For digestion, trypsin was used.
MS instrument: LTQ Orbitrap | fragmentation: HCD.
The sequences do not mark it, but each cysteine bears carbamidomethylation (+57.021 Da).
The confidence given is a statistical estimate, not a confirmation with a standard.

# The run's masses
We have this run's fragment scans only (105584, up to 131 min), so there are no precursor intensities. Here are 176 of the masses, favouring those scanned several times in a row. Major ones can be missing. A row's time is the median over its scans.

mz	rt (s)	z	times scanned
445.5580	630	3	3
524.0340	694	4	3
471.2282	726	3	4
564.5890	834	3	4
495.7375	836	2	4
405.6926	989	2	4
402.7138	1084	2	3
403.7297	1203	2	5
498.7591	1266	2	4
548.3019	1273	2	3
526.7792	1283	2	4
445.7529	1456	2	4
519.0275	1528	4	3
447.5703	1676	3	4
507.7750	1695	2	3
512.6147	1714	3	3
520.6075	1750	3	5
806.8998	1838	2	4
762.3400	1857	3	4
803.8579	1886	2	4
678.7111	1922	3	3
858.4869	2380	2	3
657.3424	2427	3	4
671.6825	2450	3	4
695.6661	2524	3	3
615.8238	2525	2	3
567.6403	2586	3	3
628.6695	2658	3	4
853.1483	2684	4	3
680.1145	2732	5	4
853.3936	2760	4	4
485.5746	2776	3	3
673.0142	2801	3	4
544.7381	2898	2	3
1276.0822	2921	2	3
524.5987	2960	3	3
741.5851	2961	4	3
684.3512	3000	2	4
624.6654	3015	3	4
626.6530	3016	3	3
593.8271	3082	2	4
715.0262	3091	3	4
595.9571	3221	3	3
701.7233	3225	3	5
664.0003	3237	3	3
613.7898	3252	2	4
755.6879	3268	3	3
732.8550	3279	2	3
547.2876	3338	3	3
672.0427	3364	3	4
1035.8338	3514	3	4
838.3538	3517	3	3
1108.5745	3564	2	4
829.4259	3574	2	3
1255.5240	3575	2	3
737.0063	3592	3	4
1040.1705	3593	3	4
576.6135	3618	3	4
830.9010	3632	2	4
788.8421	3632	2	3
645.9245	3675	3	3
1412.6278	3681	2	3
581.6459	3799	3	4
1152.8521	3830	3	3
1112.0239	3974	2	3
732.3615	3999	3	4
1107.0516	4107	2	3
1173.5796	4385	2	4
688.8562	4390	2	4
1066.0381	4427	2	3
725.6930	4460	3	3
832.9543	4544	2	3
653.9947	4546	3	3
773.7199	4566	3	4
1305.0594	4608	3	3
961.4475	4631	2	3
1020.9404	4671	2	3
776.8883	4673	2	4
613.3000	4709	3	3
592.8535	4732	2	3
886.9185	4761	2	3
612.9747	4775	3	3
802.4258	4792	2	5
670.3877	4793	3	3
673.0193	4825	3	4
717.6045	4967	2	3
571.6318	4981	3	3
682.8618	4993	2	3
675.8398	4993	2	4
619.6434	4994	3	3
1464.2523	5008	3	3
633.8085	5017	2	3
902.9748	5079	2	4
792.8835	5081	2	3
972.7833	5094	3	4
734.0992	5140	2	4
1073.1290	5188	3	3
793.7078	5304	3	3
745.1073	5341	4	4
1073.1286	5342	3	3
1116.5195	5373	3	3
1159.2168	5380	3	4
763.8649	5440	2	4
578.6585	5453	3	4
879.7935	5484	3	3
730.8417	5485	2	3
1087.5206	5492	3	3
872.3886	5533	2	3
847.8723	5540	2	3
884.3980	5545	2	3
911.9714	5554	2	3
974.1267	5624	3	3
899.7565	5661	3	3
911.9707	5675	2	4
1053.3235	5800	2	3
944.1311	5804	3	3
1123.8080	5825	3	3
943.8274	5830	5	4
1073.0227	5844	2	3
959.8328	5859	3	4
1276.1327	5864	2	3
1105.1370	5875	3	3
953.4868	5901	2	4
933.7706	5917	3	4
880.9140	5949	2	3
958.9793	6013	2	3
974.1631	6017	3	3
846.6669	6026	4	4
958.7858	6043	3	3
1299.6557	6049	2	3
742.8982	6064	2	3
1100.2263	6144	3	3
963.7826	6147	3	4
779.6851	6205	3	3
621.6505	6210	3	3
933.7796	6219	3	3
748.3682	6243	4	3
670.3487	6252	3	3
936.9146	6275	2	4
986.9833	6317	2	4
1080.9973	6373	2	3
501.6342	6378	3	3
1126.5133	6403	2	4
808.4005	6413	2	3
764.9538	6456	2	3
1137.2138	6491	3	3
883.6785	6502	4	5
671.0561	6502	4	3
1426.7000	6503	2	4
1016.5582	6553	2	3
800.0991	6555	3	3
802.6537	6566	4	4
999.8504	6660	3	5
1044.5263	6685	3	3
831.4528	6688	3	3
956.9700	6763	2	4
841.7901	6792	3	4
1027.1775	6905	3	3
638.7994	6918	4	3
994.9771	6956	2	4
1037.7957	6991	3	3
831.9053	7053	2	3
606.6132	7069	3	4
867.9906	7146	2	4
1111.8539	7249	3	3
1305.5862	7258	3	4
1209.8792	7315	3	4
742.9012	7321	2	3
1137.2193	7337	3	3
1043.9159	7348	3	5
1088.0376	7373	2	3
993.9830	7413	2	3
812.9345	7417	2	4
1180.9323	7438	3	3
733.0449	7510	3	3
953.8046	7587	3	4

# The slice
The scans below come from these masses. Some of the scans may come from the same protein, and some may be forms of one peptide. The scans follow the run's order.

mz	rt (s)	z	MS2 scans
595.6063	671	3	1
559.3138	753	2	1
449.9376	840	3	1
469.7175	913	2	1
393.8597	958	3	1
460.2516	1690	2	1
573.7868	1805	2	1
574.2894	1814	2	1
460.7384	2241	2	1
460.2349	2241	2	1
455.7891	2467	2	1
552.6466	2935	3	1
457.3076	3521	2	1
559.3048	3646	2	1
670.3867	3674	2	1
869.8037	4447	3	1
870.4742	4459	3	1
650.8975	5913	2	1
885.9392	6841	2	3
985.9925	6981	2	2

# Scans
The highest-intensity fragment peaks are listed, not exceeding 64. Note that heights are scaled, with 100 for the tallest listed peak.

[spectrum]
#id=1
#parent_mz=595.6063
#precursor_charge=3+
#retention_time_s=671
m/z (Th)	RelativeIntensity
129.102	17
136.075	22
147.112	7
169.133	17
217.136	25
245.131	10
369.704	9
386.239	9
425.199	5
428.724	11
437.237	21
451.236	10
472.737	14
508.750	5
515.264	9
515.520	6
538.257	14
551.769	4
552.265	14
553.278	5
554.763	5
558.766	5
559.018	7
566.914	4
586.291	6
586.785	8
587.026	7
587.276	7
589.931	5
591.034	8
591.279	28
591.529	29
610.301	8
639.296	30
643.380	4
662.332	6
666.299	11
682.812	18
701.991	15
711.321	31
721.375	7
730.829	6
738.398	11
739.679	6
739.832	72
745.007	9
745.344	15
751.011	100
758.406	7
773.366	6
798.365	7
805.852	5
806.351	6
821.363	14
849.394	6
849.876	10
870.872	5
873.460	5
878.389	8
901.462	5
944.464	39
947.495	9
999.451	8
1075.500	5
Suggested sequence: TSSFTHHHPNVTMCK as its M+1 isotope, 35%
Fragment matches: 129.102 is y1-H2O, 147.112 is y1, 425.199 is y7^2, 730.829 is b13-NH3^2, 798.365 is b7, 849.394 is y7

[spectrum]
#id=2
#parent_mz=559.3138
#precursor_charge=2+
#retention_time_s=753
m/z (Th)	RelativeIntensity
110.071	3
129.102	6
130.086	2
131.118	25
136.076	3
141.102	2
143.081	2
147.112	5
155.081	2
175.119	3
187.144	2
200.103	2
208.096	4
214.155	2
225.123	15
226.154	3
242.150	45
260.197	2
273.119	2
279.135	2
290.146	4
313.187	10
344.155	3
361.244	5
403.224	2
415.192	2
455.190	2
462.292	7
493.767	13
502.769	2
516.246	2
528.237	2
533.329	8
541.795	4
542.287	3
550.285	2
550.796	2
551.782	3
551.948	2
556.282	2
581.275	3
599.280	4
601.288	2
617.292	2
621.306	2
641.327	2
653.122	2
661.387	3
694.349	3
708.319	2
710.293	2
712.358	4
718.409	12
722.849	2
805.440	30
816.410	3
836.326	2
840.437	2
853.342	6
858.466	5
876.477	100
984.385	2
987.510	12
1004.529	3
Suggested sequence: LQASGQATTIK, 99%
Fragment matches: 129.102 is y1-H2O, 130.086 is y1-NH3, 147.112 is y1, 200.103 is internal QA, 214.155 is a2, 225.123 is b2-NH3, 242.150 is b2, 260.197 is y2, 273.119 is internal SGQ, 313.187 is b3, 344.155 is internal QASG, 361.244 is y3, 403.224 is y8^2, 462.292 is y4, 493.767 is y10-H2O^2, 502.769 is y10^2, 533.329 is y5, 550.796 is prec-NH3^2, 661.387 is y6, 718.409 is y7, 805.440 is y8, 858.466 is y9-H2O, 876.477 is y9, 987.510 is y10-NH3, 1004.529 is y10

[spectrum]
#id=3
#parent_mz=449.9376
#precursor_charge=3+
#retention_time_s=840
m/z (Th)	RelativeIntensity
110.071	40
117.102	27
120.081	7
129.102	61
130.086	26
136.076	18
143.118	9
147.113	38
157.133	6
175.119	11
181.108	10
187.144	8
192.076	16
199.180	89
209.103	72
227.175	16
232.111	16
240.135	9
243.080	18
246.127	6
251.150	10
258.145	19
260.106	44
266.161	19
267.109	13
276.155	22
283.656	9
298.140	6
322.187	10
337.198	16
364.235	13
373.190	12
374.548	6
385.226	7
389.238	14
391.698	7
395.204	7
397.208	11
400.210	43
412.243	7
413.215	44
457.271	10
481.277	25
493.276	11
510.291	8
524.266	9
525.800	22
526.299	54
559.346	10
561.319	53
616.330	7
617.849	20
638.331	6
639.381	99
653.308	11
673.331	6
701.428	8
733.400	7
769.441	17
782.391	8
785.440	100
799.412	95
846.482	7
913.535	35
Suggested sequence: LIAHKPEAVLEK, 99%
Fragment matches: 110.071 is immonium H, 129.102 is y1-H2O, 130.086 is y1-NH3, 147.113 is y1, 199.180 is a2, 227.175 is b2, 258.145 is y2-H2O, 276.155 is y2, 298.140 is internal PEA, 322.187 is internal IAH, 337.198 is internal AHK, 374.548 is y10^3, 389.238 is y3, 397.208 is internal PEAV, 412.243 is y11^3, 457.271 is y8^2, 510.291 is internal PEAVL, 525.800 is y9^2, 559.346 is y5, 561.319 is y10^2, 785.440 is y7, 913.535 is y8

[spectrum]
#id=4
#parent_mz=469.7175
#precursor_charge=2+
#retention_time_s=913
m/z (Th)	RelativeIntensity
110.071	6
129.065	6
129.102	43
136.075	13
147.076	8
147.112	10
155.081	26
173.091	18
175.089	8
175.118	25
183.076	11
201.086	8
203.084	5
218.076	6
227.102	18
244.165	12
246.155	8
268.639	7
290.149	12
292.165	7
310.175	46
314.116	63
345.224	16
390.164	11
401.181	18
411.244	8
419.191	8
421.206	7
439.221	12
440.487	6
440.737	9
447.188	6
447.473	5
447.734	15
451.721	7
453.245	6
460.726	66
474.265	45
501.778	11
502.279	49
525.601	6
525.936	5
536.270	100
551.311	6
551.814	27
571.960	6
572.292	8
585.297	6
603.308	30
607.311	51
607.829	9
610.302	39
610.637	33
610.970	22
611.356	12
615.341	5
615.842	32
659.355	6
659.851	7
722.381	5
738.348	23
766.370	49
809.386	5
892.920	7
Suggested sequence: EAMAPEYK, 99%
Fragment matches: 129.102 is y1-H2O, 136.075 is immonium Y, 147.112 is y1, 173.091 is a2, 183.076 is b2-H2O, 201.086 is b2, 268.639 is y4^2, 292.165 is y2-H2O, 310.175 is y2, 314.116 is b3-H2O, 390.164 is internal PEY, 421.206 is y3-H2O, 439.221 is y3, 536.270 is y4, 607.311 is y5, 738.348 is y6, 809.386 is y7

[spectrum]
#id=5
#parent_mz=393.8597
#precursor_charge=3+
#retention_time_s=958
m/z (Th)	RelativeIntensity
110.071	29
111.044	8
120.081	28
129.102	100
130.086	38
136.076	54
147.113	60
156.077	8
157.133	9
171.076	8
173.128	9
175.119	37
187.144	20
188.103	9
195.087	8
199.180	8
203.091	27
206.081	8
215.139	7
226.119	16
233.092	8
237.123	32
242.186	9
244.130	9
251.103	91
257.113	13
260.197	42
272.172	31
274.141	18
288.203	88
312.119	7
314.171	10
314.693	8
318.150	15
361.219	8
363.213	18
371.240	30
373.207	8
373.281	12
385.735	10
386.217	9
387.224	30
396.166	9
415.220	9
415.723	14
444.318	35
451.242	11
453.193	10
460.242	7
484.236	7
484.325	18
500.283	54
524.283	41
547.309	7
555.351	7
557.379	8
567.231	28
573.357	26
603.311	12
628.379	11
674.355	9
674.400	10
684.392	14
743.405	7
Suggested sequence: DYASDKPDLR, 99%
Fragment matches: 136.076 is immonium Y, 175.119 is y1, 251.103 is a2, 288.203 is y2, 314.693 is y5^2, 415.723 is y7^2, 451.242 is y8^2, 500.283 is y4, 628.379 is y5, 743.405 is y6

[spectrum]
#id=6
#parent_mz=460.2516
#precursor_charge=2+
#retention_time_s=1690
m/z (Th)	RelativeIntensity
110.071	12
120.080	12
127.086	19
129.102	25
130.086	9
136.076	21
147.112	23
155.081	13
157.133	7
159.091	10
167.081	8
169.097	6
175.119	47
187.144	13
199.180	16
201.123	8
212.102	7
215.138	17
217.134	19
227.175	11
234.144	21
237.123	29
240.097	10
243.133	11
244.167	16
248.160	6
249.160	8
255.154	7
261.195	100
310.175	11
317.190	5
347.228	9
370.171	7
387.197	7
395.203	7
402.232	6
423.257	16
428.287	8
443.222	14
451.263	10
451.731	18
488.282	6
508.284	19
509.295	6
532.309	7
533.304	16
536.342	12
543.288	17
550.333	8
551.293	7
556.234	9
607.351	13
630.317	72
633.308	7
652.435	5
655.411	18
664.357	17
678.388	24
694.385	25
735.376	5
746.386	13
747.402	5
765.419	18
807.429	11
Suggested sequence: GPASVLYGR, 99%
Fragment matches: 127.086 is a2, 136.076 is immonium Y, 155.081 is b2, 175.119 is y1, 395.203 is y3, 508.284 is y4, 607.351 is y5, 694.385 is y6, 765.419 is y7

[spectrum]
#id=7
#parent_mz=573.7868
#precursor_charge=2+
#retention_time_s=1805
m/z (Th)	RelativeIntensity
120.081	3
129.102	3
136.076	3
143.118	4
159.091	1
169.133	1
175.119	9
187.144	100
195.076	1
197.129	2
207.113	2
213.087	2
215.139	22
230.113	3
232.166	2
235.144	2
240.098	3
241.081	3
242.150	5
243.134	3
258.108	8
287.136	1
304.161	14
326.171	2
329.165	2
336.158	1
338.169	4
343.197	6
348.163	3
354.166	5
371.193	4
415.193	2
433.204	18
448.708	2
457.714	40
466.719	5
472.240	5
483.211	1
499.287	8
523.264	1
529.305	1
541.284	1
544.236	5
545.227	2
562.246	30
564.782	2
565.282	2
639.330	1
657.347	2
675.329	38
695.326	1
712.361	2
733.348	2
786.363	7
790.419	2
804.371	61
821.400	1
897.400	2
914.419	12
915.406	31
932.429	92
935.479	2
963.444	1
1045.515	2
Suggested sequence: TLQELEEER, 99%
Fragment matches: 175.119 is y1, 187.144 is a2, 197.129 is b2-H2O, 215.139 is b2, 230.113 is internal QE-CO, 240.098 is internal QE-H2O, 242.150 is internal LQ, 243.134 is internal EL, 258.108 is internal QE, 287.136 is y2-NH3, 304.161 is y2, 326.171 is b3-NH3, 329.165 is y5-H2O^2, 338.169 is y5^2, 343.197 is b3, 371.193 is internal LQE, 415.193 is y3-H2O, 433.204 is y3, 457.714 is y7-H2O^2, 466.719 is y7^2, 472.240 is b4, 523.264 is y8^2, 544.236 is y4-H2O, 562.246 is y4, 564.782 is prec-H2O^2, 565.282 is prec-H2O^2 isotope, 675.329 is y5, 786.363 is y6-H2O, 804.371 is y6, 914.419 is y7-H2O, 915.406 is y7-NH3, 932.429 is y7, 1045.515 is y8

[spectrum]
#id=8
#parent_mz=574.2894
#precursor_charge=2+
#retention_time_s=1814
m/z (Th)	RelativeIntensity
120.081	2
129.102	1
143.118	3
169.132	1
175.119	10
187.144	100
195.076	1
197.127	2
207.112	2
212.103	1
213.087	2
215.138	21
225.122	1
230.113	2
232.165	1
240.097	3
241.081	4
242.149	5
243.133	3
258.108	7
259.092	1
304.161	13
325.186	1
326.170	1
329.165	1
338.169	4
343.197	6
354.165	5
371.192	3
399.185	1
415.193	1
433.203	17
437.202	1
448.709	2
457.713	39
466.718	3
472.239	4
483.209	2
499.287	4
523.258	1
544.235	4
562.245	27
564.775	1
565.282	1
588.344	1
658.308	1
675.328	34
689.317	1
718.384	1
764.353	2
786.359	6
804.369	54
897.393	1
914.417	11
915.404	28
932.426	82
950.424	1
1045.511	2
Suggested sequence: TLQELEEER as its M+1 isotope, 99%
Fragment matches: 175.119 is y1, 187.144 is a2, 197.127 is b2-H2O, 215.138 is b2, 225.122 is internal EL-H2O, 230.113 is internal QE-CO, 240.097 is internal QE-H2O, 241.081 is internal EE-H2O, 242.149 is internal LQ, 243.133 is internal EL, 258.108 is internal QE, 259.092 is internal EE, 304.161 is y2, 325.186 is b3-H2O, 326.170 is b3-NH3, 329.165 is y5-H2O^2, 338.169 is y5^2, 343.197 is b3, 371.192 is internal LQE, 415.193 is y3-H2O, 433.203 is y3, 457.713 is y7-H2O^2, 466.718 is y7^2, 472.239 is b4, 523.258 is y8^2, 544.235 is y4-H2O, 562.245 is y4, 564.775 is prec-H2O^2, 565.282 is prec-H2O^2 isotope, 658.308 is y5-NH3, 675.328 is y5, 786.359 is y6-H2O, 804.369 is y6, 914.417 is y7-H2O, 915.404 is y7-NH3, 932.426 is y7, 1045.511 is y8

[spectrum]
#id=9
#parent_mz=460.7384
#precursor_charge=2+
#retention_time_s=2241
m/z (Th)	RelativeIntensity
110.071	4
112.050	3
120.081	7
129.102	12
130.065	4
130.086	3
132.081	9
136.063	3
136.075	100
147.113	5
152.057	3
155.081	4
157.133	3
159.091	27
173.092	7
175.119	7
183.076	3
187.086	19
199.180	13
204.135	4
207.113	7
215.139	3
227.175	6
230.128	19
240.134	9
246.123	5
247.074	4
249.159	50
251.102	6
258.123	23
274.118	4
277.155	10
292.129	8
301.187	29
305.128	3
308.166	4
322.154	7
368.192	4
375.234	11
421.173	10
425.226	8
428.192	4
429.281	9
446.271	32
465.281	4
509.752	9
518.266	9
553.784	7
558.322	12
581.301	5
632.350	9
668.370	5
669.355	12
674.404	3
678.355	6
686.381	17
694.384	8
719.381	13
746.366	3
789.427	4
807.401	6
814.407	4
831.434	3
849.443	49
Suggested sequence: EASWASLR as its M+1 isotope, 90%
Fragment matches: 159.091 is immonium W, 173.092 is a2, 175.119 is y1, 183.076 is b2-H2O, 308.166 is y5-NH3^2, 375.234 is y3, 446.271 is y4, 632.350 is y5, 719.381 is y6

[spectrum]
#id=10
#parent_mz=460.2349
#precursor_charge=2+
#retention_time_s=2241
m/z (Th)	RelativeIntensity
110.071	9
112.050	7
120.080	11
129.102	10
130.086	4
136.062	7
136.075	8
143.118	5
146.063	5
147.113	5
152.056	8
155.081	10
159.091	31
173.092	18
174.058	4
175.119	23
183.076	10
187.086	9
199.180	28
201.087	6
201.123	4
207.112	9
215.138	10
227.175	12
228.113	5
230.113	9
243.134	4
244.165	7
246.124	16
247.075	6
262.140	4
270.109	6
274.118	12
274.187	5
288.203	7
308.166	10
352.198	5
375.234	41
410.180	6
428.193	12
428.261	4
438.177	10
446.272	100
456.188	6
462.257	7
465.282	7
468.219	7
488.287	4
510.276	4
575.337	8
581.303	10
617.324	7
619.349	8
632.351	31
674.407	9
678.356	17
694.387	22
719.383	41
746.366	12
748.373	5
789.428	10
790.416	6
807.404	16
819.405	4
Suggested sequence: EASWASLR, 99%
Fragment matches: 159.091 is immonium W, 173.092 is a2, 175.119 is y1, 183.076 is b2-H2O, 201.087 is b2, 201.123 is internal SL, 246.124 is internal SW-CO, 270.109 is b3-H2O, 274.118 is internal SW, 288.203 is y2, 308.166 is y5-NH3^2, 375.234 is y3, 428.261 is y4-H2O, 446.272 is y4, 456.188 is b4-H2O, 632.351 is y5, 719.383 is y6, 790.416 is y7

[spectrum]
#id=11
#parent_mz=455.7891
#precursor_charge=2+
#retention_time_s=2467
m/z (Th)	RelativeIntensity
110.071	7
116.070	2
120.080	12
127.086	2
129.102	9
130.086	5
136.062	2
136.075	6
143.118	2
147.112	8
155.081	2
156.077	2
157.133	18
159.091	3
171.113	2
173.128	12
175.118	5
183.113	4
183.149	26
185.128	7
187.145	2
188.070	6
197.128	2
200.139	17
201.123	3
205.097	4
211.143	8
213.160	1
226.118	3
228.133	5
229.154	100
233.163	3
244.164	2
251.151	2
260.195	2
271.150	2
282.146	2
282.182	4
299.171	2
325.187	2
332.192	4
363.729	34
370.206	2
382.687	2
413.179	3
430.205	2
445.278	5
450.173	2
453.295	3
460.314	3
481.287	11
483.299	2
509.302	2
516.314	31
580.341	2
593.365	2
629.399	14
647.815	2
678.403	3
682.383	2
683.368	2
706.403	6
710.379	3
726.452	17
Suggested sequence: ALPIALNAK, 99%
Fragment matches: 129.102 is y1-H2O, 130.086 is y1-NH3, 147.112 is y1, 157.133 is a2, 185.128 is b2, 200.139 is y2-H2O, 201.123 is y2-NH3, 282.182 is b3, 299.171 is internal ALN, 332.192 is y3, 363.729 is y7^2, 370.206 is internal ALNA, 445.278 is y4, 516.314 is y5, 580.341 is internal PIALNA, 629.399 is y6, 726.452 is y7

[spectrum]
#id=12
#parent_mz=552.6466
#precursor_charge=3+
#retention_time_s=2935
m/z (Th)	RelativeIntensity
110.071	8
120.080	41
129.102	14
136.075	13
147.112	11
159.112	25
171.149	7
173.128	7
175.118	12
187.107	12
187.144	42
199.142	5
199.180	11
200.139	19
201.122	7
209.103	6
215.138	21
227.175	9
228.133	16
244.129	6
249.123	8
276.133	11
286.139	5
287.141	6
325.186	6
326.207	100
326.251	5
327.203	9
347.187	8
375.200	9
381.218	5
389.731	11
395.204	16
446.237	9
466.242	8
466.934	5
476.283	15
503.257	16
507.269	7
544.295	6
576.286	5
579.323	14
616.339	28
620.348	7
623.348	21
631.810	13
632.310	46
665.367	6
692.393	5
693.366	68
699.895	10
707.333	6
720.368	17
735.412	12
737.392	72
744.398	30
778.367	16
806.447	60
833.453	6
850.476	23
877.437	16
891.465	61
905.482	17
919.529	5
Suggested sequence: SVAHALNILNFSNKK, 99%
Fragment matches: 110.071 is immonium H, 120.080 is immonium F, 129.102 is y1-H2O, 147.112 is y1, 159.112 is a2, 187.107 is b2, 199.180 is internal IL-CO, 200.139 is internal LN-CO, 209.103 is internal AH, 227.175 is internal IL, 228.133 is internal LN, 347.187 is b7^2, 375.200 is internal LNF, 395.204 is b4, 466.242 is b5, 466.934 is y12^3, 476.283 is y4, 579.323 is b6, 623.348 is y5, 665.367 is a7, 693.366 is b7, 699.895 is y12^2, 720.368 is y6-NH3, 735.412 is y13^2, 737.392 is y6, 806.447 is b8, 833.453 is y7-NH3, 850.476 is y7, 919.529 is b9

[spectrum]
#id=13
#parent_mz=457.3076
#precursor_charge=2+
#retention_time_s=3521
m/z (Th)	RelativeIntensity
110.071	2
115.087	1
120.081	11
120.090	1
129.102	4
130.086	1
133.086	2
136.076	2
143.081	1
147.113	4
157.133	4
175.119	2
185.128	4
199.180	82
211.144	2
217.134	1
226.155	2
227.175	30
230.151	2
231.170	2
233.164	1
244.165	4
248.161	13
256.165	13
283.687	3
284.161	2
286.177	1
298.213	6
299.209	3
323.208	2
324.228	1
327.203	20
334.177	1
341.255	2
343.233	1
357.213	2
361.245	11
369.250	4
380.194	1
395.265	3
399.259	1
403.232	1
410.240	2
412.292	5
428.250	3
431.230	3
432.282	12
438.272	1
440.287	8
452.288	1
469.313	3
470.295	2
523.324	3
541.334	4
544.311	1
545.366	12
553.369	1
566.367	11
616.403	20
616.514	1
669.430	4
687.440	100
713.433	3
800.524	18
Suggested sequence: LLAALALTK, 99%
Fragment matches: 115.087 is internal AA-CO, 129.102 is y1-H2O, 130.086 is y1-NH3, 143.081 is internal AA, 147.113 is y1, 157.133 is internal LA-CO, 185.128 is internal LA, 199.180 is a2, 227.175 is b2, 230.151 is y2-H2O, 248.161 is y2, 256.165 is internal LAA, 286.177 is internal ALT, 298.213 is b3, 327.203 is internal AALA, 341.255 is a4, 343.233 is y3-H2O, 361.245 is y3, 369.250 is b4, 399.259 is internal LALT, 432.282 is y4, 545.366 is y5, 553.369 is b6, 616.403 is y6, 669.430 is y7-H2O, 687.440 is y7, 800.524 is y8

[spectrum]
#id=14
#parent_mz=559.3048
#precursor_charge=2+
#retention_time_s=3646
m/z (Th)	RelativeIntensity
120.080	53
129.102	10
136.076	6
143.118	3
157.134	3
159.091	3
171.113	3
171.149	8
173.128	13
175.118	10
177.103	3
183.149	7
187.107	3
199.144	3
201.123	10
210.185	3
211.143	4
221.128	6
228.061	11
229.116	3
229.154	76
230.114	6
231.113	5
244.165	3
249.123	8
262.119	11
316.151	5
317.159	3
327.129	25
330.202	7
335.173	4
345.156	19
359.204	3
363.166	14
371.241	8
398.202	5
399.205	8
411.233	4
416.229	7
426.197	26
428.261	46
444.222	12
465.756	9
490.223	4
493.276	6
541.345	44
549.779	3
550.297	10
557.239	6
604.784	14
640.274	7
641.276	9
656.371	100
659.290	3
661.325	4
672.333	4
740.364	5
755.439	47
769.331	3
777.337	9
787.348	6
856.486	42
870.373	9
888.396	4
Suggested sequence: GGFTVDIGPVR, 99%
Fragment matches: 120.080 is immonium F, 143.118 is internal IG-CO, 171.113 is internal IG, 173.128 is internal TV-CO, 175.118 is y1, 201.123 is internal TV, 221.128 is internal FT-CO, 229.116 is internal DI, 231.113 is internal FT-H2O, 249.123 is internal FT, 262.119 is b3, 316.151 is internal TVD, 335.173 is a4, 345.156 is b4-H2O, 363.166 is b4, 371.241 is y3, 411.233 is y4-NH3, 428.261 is y4, 444.222 is b5-H2O, 493.276 is y9-H2O^2, 541.345 is y5, 550.297 is prec-H2O^2, 656.371 is y6, 672.333 is b7-H2O, 755.439 is y7, 856.486 is y8

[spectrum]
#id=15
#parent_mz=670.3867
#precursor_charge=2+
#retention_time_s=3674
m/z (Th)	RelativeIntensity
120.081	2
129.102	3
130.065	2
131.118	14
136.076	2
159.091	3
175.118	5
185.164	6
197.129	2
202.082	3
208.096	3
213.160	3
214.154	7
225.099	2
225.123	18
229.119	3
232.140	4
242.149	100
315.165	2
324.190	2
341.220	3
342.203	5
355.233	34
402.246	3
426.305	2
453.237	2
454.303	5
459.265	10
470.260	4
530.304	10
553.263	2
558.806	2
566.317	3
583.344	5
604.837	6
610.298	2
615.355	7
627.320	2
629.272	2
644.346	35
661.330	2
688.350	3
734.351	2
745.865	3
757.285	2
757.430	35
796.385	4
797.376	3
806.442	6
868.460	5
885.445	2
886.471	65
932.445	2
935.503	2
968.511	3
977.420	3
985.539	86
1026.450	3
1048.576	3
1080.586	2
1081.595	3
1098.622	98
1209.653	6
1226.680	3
Suggested sequence: IQIVEINAGGIGR, 99%
Fragment matches: 175.118 is y1, 185.164 is internal IV-CO, 213.160 is internal IV, 214.154 is a2, 225.123 is b2-NH3, 229.119 is internal VE, 232.140 is y2, 242.149 is b2, 324.190 is internal IVE-H2O, 341.220 is internal QIV, 342.203 is internal IVE, 355.233 is b3, 402.246 is y4, 426.305 is a4, 454.303 is b4, 459.265 is y5, 470.260 is internal QIVE, 530.304 is y6, 566.317 is b5-NH3, 583.344 is b5, 604.837 is y12-H2O^2, 627.320 is y7-NH3, 644.346 is y7, 757.430 is y8, 868.460 is y9-H2O, 886.471 is y9, 968.511 is y10-NH3, 985.539 is y10, 1081.595 is y11-NH3, 1098.622 is y11, 1209.653 is y12-NH3, 1226.680 is y12

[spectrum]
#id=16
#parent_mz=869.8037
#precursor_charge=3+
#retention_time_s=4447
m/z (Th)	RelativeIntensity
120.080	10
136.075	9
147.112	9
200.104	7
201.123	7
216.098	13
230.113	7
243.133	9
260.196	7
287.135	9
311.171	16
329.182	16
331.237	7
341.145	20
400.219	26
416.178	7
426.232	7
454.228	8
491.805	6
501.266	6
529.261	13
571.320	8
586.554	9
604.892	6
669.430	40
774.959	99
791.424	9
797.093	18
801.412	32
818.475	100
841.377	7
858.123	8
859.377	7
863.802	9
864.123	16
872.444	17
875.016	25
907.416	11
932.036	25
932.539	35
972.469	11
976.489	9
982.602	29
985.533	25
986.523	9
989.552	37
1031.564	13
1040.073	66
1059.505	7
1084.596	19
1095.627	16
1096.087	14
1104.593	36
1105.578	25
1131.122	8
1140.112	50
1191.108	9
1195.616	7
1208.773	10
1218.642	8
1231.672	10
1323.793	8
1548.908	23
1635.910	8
Suggested sequence: LSQAETDNLSPQDLINAKPVAAAIK, 99%
Fragment matches: 147.112 is y1, 200.104 is internal QA, 201.123 is b2, 216.098 is internal SQ, 260.196 is y2, 287.135 is internal SQA, 311.171 is b3-H2O, 329.182 is b3, 331.237 is y3, 341.145 is internal PQD, 400.219 is b4, 416.178 is internal SQAE, 426.232 is internal LSPQ, 454.228 is internal PQDL, 491.805 is y10^2, 501.266 is a5, 529.261 is b5, 604.892 is y12^2, 669.430 is y7, 774.959 is y15^2, 818.475 is y16^2, 841.377 is b8-H2O, 859.377 is b8, 863.802 is prec-H2O^3, 864.123 is prec-NH3^3, 875.016 is y17^2, 932.036 is y18^2, 932.539 is y18^2 isotope, 972.469 is b9, 982.602 is y10, 989.552 is y19^2, 1031.564 is y20-NH3^2, 1040.073 is y20^2, 1059.505 is b10, 1096.087 is y21-NH3^2, 1104.593 is y21^2, 1131.122 is y22-H2O^2, 1140.112 is y22^2, 1195.616 is y23-NH3^2, 1208.773 is y12, 1323.793 is y13, 1548.908 is y15
Another precursor seems to contribute: FMQTFVLAPEGSVANK (2+), giving 801.412 is y8, 872.444 is y9, 985.533 is y10, 1084.596 is y11, 1231.672 is y12

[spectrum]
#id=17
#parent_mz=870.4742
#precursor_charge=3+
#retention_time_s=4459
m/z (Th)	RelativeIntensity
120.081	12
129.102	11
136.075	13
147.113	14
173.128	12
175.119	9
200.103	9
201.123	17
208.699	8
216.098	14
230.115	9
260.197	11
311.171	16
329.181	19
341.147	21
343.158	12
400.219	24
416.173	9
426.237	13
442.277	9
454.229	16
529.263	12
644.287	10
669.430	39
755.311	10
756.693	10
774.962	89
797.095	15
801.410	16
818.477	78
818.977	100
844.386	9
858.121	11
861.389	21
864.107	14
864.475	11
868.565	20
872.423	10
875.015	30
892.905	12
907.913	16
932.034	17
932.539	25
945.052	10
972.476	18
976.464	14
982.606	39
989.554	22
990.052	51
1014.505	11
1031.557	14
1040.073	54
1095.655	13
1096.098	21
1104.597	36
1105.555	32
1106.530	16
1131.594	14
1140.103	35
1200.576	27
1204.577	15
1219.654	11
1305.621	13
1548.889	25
Suggested sequence: LSQAETDNLSPQDLINAKPVAAAIK as its M+2 isotope, 99%
Fragment matches: 129.102 is y1-H2O, 147.113 is y1, 173.128 is a2, 200.103 is internal QA, 201.123 is b2, 216.098 is internal SQ, 260.197 is y2, 311.171 is b3-H2O, 329.181 is b3, 341.147 is internal PQD, 343.158 is internal DNL, 400.219 is b4, 426.237 is internal LSPQ, 454.229 is internal PQDL, 529.263 is b5, 669.430 is y7, 774.962 is y15^2, 818.477 is y16^2, 818.977 is y16^2 isotope, 868.565 is y9, 875.015 is y17^2, 932.034 is y18^2, 932.539 is y18^2 isotope, 972.476 is b9, 982.606 is y10, 989.554 is y19^2, 990.052 is y19^2 isotope, 1031.557 is y20-NH3^2, 1040.073 is y20^2, 1096.098 is y21-NH3^2, 1104.597 is y21^2, 1131.594 is y22-NH3^2, 1140.103 is y22^2, 1548.889 is y15

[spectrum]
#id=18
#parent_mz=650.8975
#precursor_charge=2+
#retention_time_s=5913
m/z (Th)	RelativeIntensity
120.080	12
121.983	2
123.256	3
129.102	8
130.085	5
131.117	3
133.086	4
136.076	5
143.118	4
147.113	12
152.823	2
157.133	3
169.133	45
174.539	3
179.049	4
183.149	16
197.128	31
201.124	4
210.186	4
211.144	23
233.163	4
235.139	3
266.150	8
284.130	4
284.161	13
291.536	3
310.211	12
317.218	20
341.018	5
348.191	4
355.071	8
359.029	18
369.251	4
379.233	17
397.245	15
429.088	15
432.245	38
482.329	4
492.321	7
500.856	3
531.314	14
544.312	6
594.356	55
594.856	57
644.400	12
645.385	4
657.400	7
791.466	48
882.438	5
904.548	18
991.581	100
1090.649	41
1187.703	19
Suggested sequence: IPVSIFLVN[+0.9840]GIK, 99%
Fragment matches: 120.080 is immonium F, 129.102 is y1-H2O, 130.085 is y1-NH3, 147.113 is y1, 169.133 is internal PV-CO, 183.149 is a2, 197.128 is internal PV, 201.124 is internal SI, 211.144 is b2, 266.150 is internal PVS-H2O, 284.161 is internal PVS, 310.211 is b3, 317.218 is y3, 348.191 is internal SIF, 369.251 is a4, 379.233 is b4-H2O, 397.245 is b4, 432.245 is y4, 492.321 is b5-H2O, 531.314 is y5, 544.312 is internal PVSIF, 594.356 is y11^2, 594.856 is y11^2 isotope, 644.400 is y6, 657.400 is b6, 791.466 is y7, 904.548 is y8, 991.581 is y9, 1090.649 is y10, 1187.703 is y11

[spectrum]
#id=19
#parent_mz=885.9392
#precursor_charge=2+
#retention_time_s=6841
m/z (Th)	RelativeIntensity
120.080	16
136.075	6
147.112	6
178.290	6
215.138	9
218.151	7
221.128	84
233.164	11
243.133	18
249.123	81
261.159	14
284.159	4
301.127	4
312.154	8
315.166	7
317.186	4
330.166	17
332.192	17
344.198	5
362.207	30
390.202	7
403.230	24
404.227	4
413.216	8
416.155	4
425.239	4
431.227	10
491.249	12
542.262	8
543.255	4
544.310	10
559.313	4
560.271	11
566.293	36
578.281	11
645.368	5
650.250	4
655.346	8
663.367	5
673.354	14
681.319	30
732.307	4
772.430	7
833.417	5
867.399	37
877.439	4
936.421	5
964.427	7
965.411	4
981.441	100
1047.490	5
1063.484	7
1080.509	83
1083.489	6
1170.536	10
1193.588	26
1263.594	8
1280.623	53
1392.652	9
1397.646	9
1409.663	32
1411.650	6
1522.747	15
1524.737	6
Suggested sequence: TFLESLVNWDYANAK, 99%
Fragment matches: 120.080 is immonium F, 136.075 is immonium Y, 147.112 is y1, 215.138 is internal LE-CO, 218.151 is y2, 221.128 is a2, 233.164 is internal FL-CO, 243.133 is internal LE, 249.123 is b2, 261.159 is internal FL, 301.127 is internal NW, 312.154 is internal LES-H2O, 315.166 is y3-NH3, 330.166 is internal LES, 332.192 is y3, 344.198 is b3-H2O, 362.207 is b3, 390.202 is internal FLE, 403.230 is y4, 416.155 is internal NWD, 491.249 is b4, 560.271 is b5-H2O, 566.293 is y5, 578.281 is b5, 673.354 is b6-H2O, 681.319 is y6, 772.430 is b7-H2O, 867.399 is y7, 981.441 is y8, 1063.484 is y9-NH3, 1080.509 is y9, 1193.588 is y10, 1263.594 is y11-NH3, 1280.623 is y11, 1392.652 is y12-NH3, 1409.663 is y12, 1522.747 is y13

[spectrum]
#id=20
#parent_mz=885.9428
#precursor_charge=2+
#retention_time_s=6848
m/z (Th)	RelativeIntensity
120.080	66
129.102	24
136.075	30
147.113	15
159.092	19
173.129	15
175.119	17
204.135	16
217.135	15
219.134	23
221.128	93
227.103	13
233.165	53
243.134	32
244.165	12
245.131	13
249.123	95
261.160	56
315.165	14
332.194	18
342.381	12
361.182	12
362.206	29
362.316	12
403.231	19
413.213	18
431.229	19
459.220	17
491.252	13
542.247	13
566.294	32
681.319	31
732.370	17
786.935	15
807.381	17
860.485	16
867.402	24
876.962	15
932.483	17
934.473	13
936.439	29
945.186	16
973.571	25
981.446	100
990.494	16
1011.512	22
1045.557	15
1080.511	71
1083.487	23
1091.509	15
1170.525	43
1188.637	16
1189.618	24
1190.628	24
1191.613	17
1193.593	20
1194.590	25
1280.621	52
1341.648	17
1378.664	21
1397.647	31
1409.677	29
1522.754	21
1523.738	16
Same precursor as scan 19 and at about the same time. Recurring here: scan 19's y6, y7, y8, y9, y10, y11, y12 and y13.
Suggested sequence: TFLESLVNWDYANAK, 99%
Fragment matches: 120.080 is immonium F, 129.102 is y1-H2O, 136.075 is immonium Y, 147.113 is y1, 159.092 is immonium W, 221.128 is a2, 233.165 is internal FL-CO, 243.134 is internal LE, 249.123 is b2, 261.160 is internal FL, 315.165 is y3-NH3, 332.194 is y3, 362.206 is b3, 403.231 is y4, 491.252 is b4, 566.294 is y5, 681.319 is y6, 867.402 is y7, 981.446 is y8, 1080.511 is y9, 1193.593 is y10, 1194.590 is y10 isotope, 1280.621 is y11, 1409.677 is y12, 1522.754 is y13

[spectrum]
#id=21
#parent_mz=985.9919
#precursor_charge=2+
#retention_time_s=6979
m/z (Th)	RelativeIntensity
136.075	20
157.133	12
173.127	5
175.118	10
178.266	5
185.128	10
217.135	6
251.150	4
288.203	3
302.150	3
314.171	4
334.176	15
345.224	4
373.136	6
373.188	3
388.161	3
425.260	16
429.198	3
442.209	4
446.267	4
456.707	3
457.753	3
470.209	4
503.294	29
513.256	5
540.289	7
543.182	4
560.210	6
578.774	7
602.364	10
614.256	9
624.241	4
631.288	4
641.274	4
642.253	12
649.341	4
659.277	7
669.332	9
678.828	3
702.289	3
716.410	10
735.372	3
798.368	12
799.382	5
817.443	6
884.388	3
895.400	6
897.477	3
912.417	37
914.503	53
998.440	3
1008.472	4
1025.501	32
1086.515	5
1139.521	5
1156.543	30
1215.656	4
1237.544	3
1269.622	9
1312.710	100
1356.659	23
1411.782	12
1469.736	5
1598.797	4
Suggested sequence: GDSNWVPADAIESIEVIR, 90%
Fragment matches: 175.118 is y1, 288.203 is y2, 314.171 is internal AIE, 388.161 is internal SNW, 429.198 is internal DAIE, 543.182 is b5-NH3, 560.210 is b5, 631.288 is a6, 641.274 is b6-H2O, 642.253 is b6-NH3, 659.277 is b6, 1215.656 is y11, 1237.544 is b12-H2O, 1312.710 is y12, 1411.782 is y13

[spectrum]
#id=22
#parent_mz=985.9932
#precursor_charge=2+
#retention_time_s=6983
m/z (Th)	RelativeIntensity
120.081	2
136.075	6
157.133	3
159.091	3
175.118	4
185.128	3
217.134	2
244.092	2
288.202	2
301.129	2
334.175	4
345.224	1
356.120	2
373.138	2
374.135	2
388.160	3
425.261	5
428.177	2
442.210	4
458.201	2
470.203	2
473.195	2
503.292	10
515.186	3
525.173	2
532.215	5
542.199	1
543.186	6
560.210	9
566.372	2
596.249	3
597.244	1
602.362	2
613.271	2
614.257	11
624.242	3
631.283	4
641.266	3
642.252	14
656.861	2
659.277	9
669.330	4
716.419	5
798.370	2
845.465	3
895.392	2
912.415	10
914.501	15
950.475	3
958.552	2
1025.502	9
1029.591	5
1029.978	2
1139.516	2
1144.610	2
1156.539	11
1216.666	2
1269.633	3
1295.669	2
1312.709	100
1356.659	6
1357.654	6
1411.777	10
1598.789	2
The same precursor as scan 21 and at about the same time. Recurring here: scan 21's b5, b6, y1, y2, y12 and y13.
Suggested sequence: GDSNWVPADAIESIEVIR, 99%
Fragment matches: 157.133 is internal AI-CO, 159.091 is immonium W, 175.118 is y1, 185.128 is internal AI, 288.202 is y2, 301.129 is internal NW, 356.120 is b4-H2O, 374.135 is b4, 388.160 is internal SNW, 532.215 is a5, 542.199 is b5-H2O, 543.186 is b5-NH3, 560.210 is b5, 631.283 is a6, 641.266 is b6-H2O, 642.252 is b6-NH3, 656.861 is y12^2, 659.277 is b6, 716.419 is y6, 845.465 is y7, 958.552 is y8, 1029.591 is y9, 1144.610 is y10, 1295.669 is y12-NH3, 1312.709 is y12, 1411.777 is y13

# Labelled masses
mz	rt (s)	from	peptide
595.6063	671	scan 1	TSSFTHHHPNVTMCK as its M+1 isotope (only a guess)
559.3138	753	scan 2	LQASGQATTIK
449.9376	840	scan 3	LIAHKPEAVLEK
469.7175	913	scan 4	EAMAPEYK
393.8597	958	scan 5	DYASDKPDLR
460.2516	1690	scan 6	GPASVLYGR
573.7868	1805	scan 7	TLQELEEER
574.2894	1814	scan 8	TLQELEEER as its M+1 isotope
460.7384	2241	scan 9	EASWASLR as its M+1 isotope
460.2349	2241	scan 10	EASWASLR
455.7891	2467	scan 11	ALPIALNAK
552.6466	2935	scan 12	SVAHALNILNFSNKK
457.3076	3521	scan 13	LLAALALTK
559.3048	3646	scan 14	GGFTVDIGPVR
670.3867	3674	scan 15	IQIVEINAGGIGR
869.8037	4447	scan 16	LSQAETDNLSPQDLINAKPVAAAIK
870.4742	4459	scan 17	LSQAETDNLSPQDLINAKPVAAAIK as its M+2 isotope
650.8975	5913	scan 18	IPVSIFLVN[+0.9840]GIK
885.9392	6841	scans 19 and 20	TFLESLVNWDYANAK
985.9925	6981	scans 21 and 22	GDSNWVPADAIESIEVIR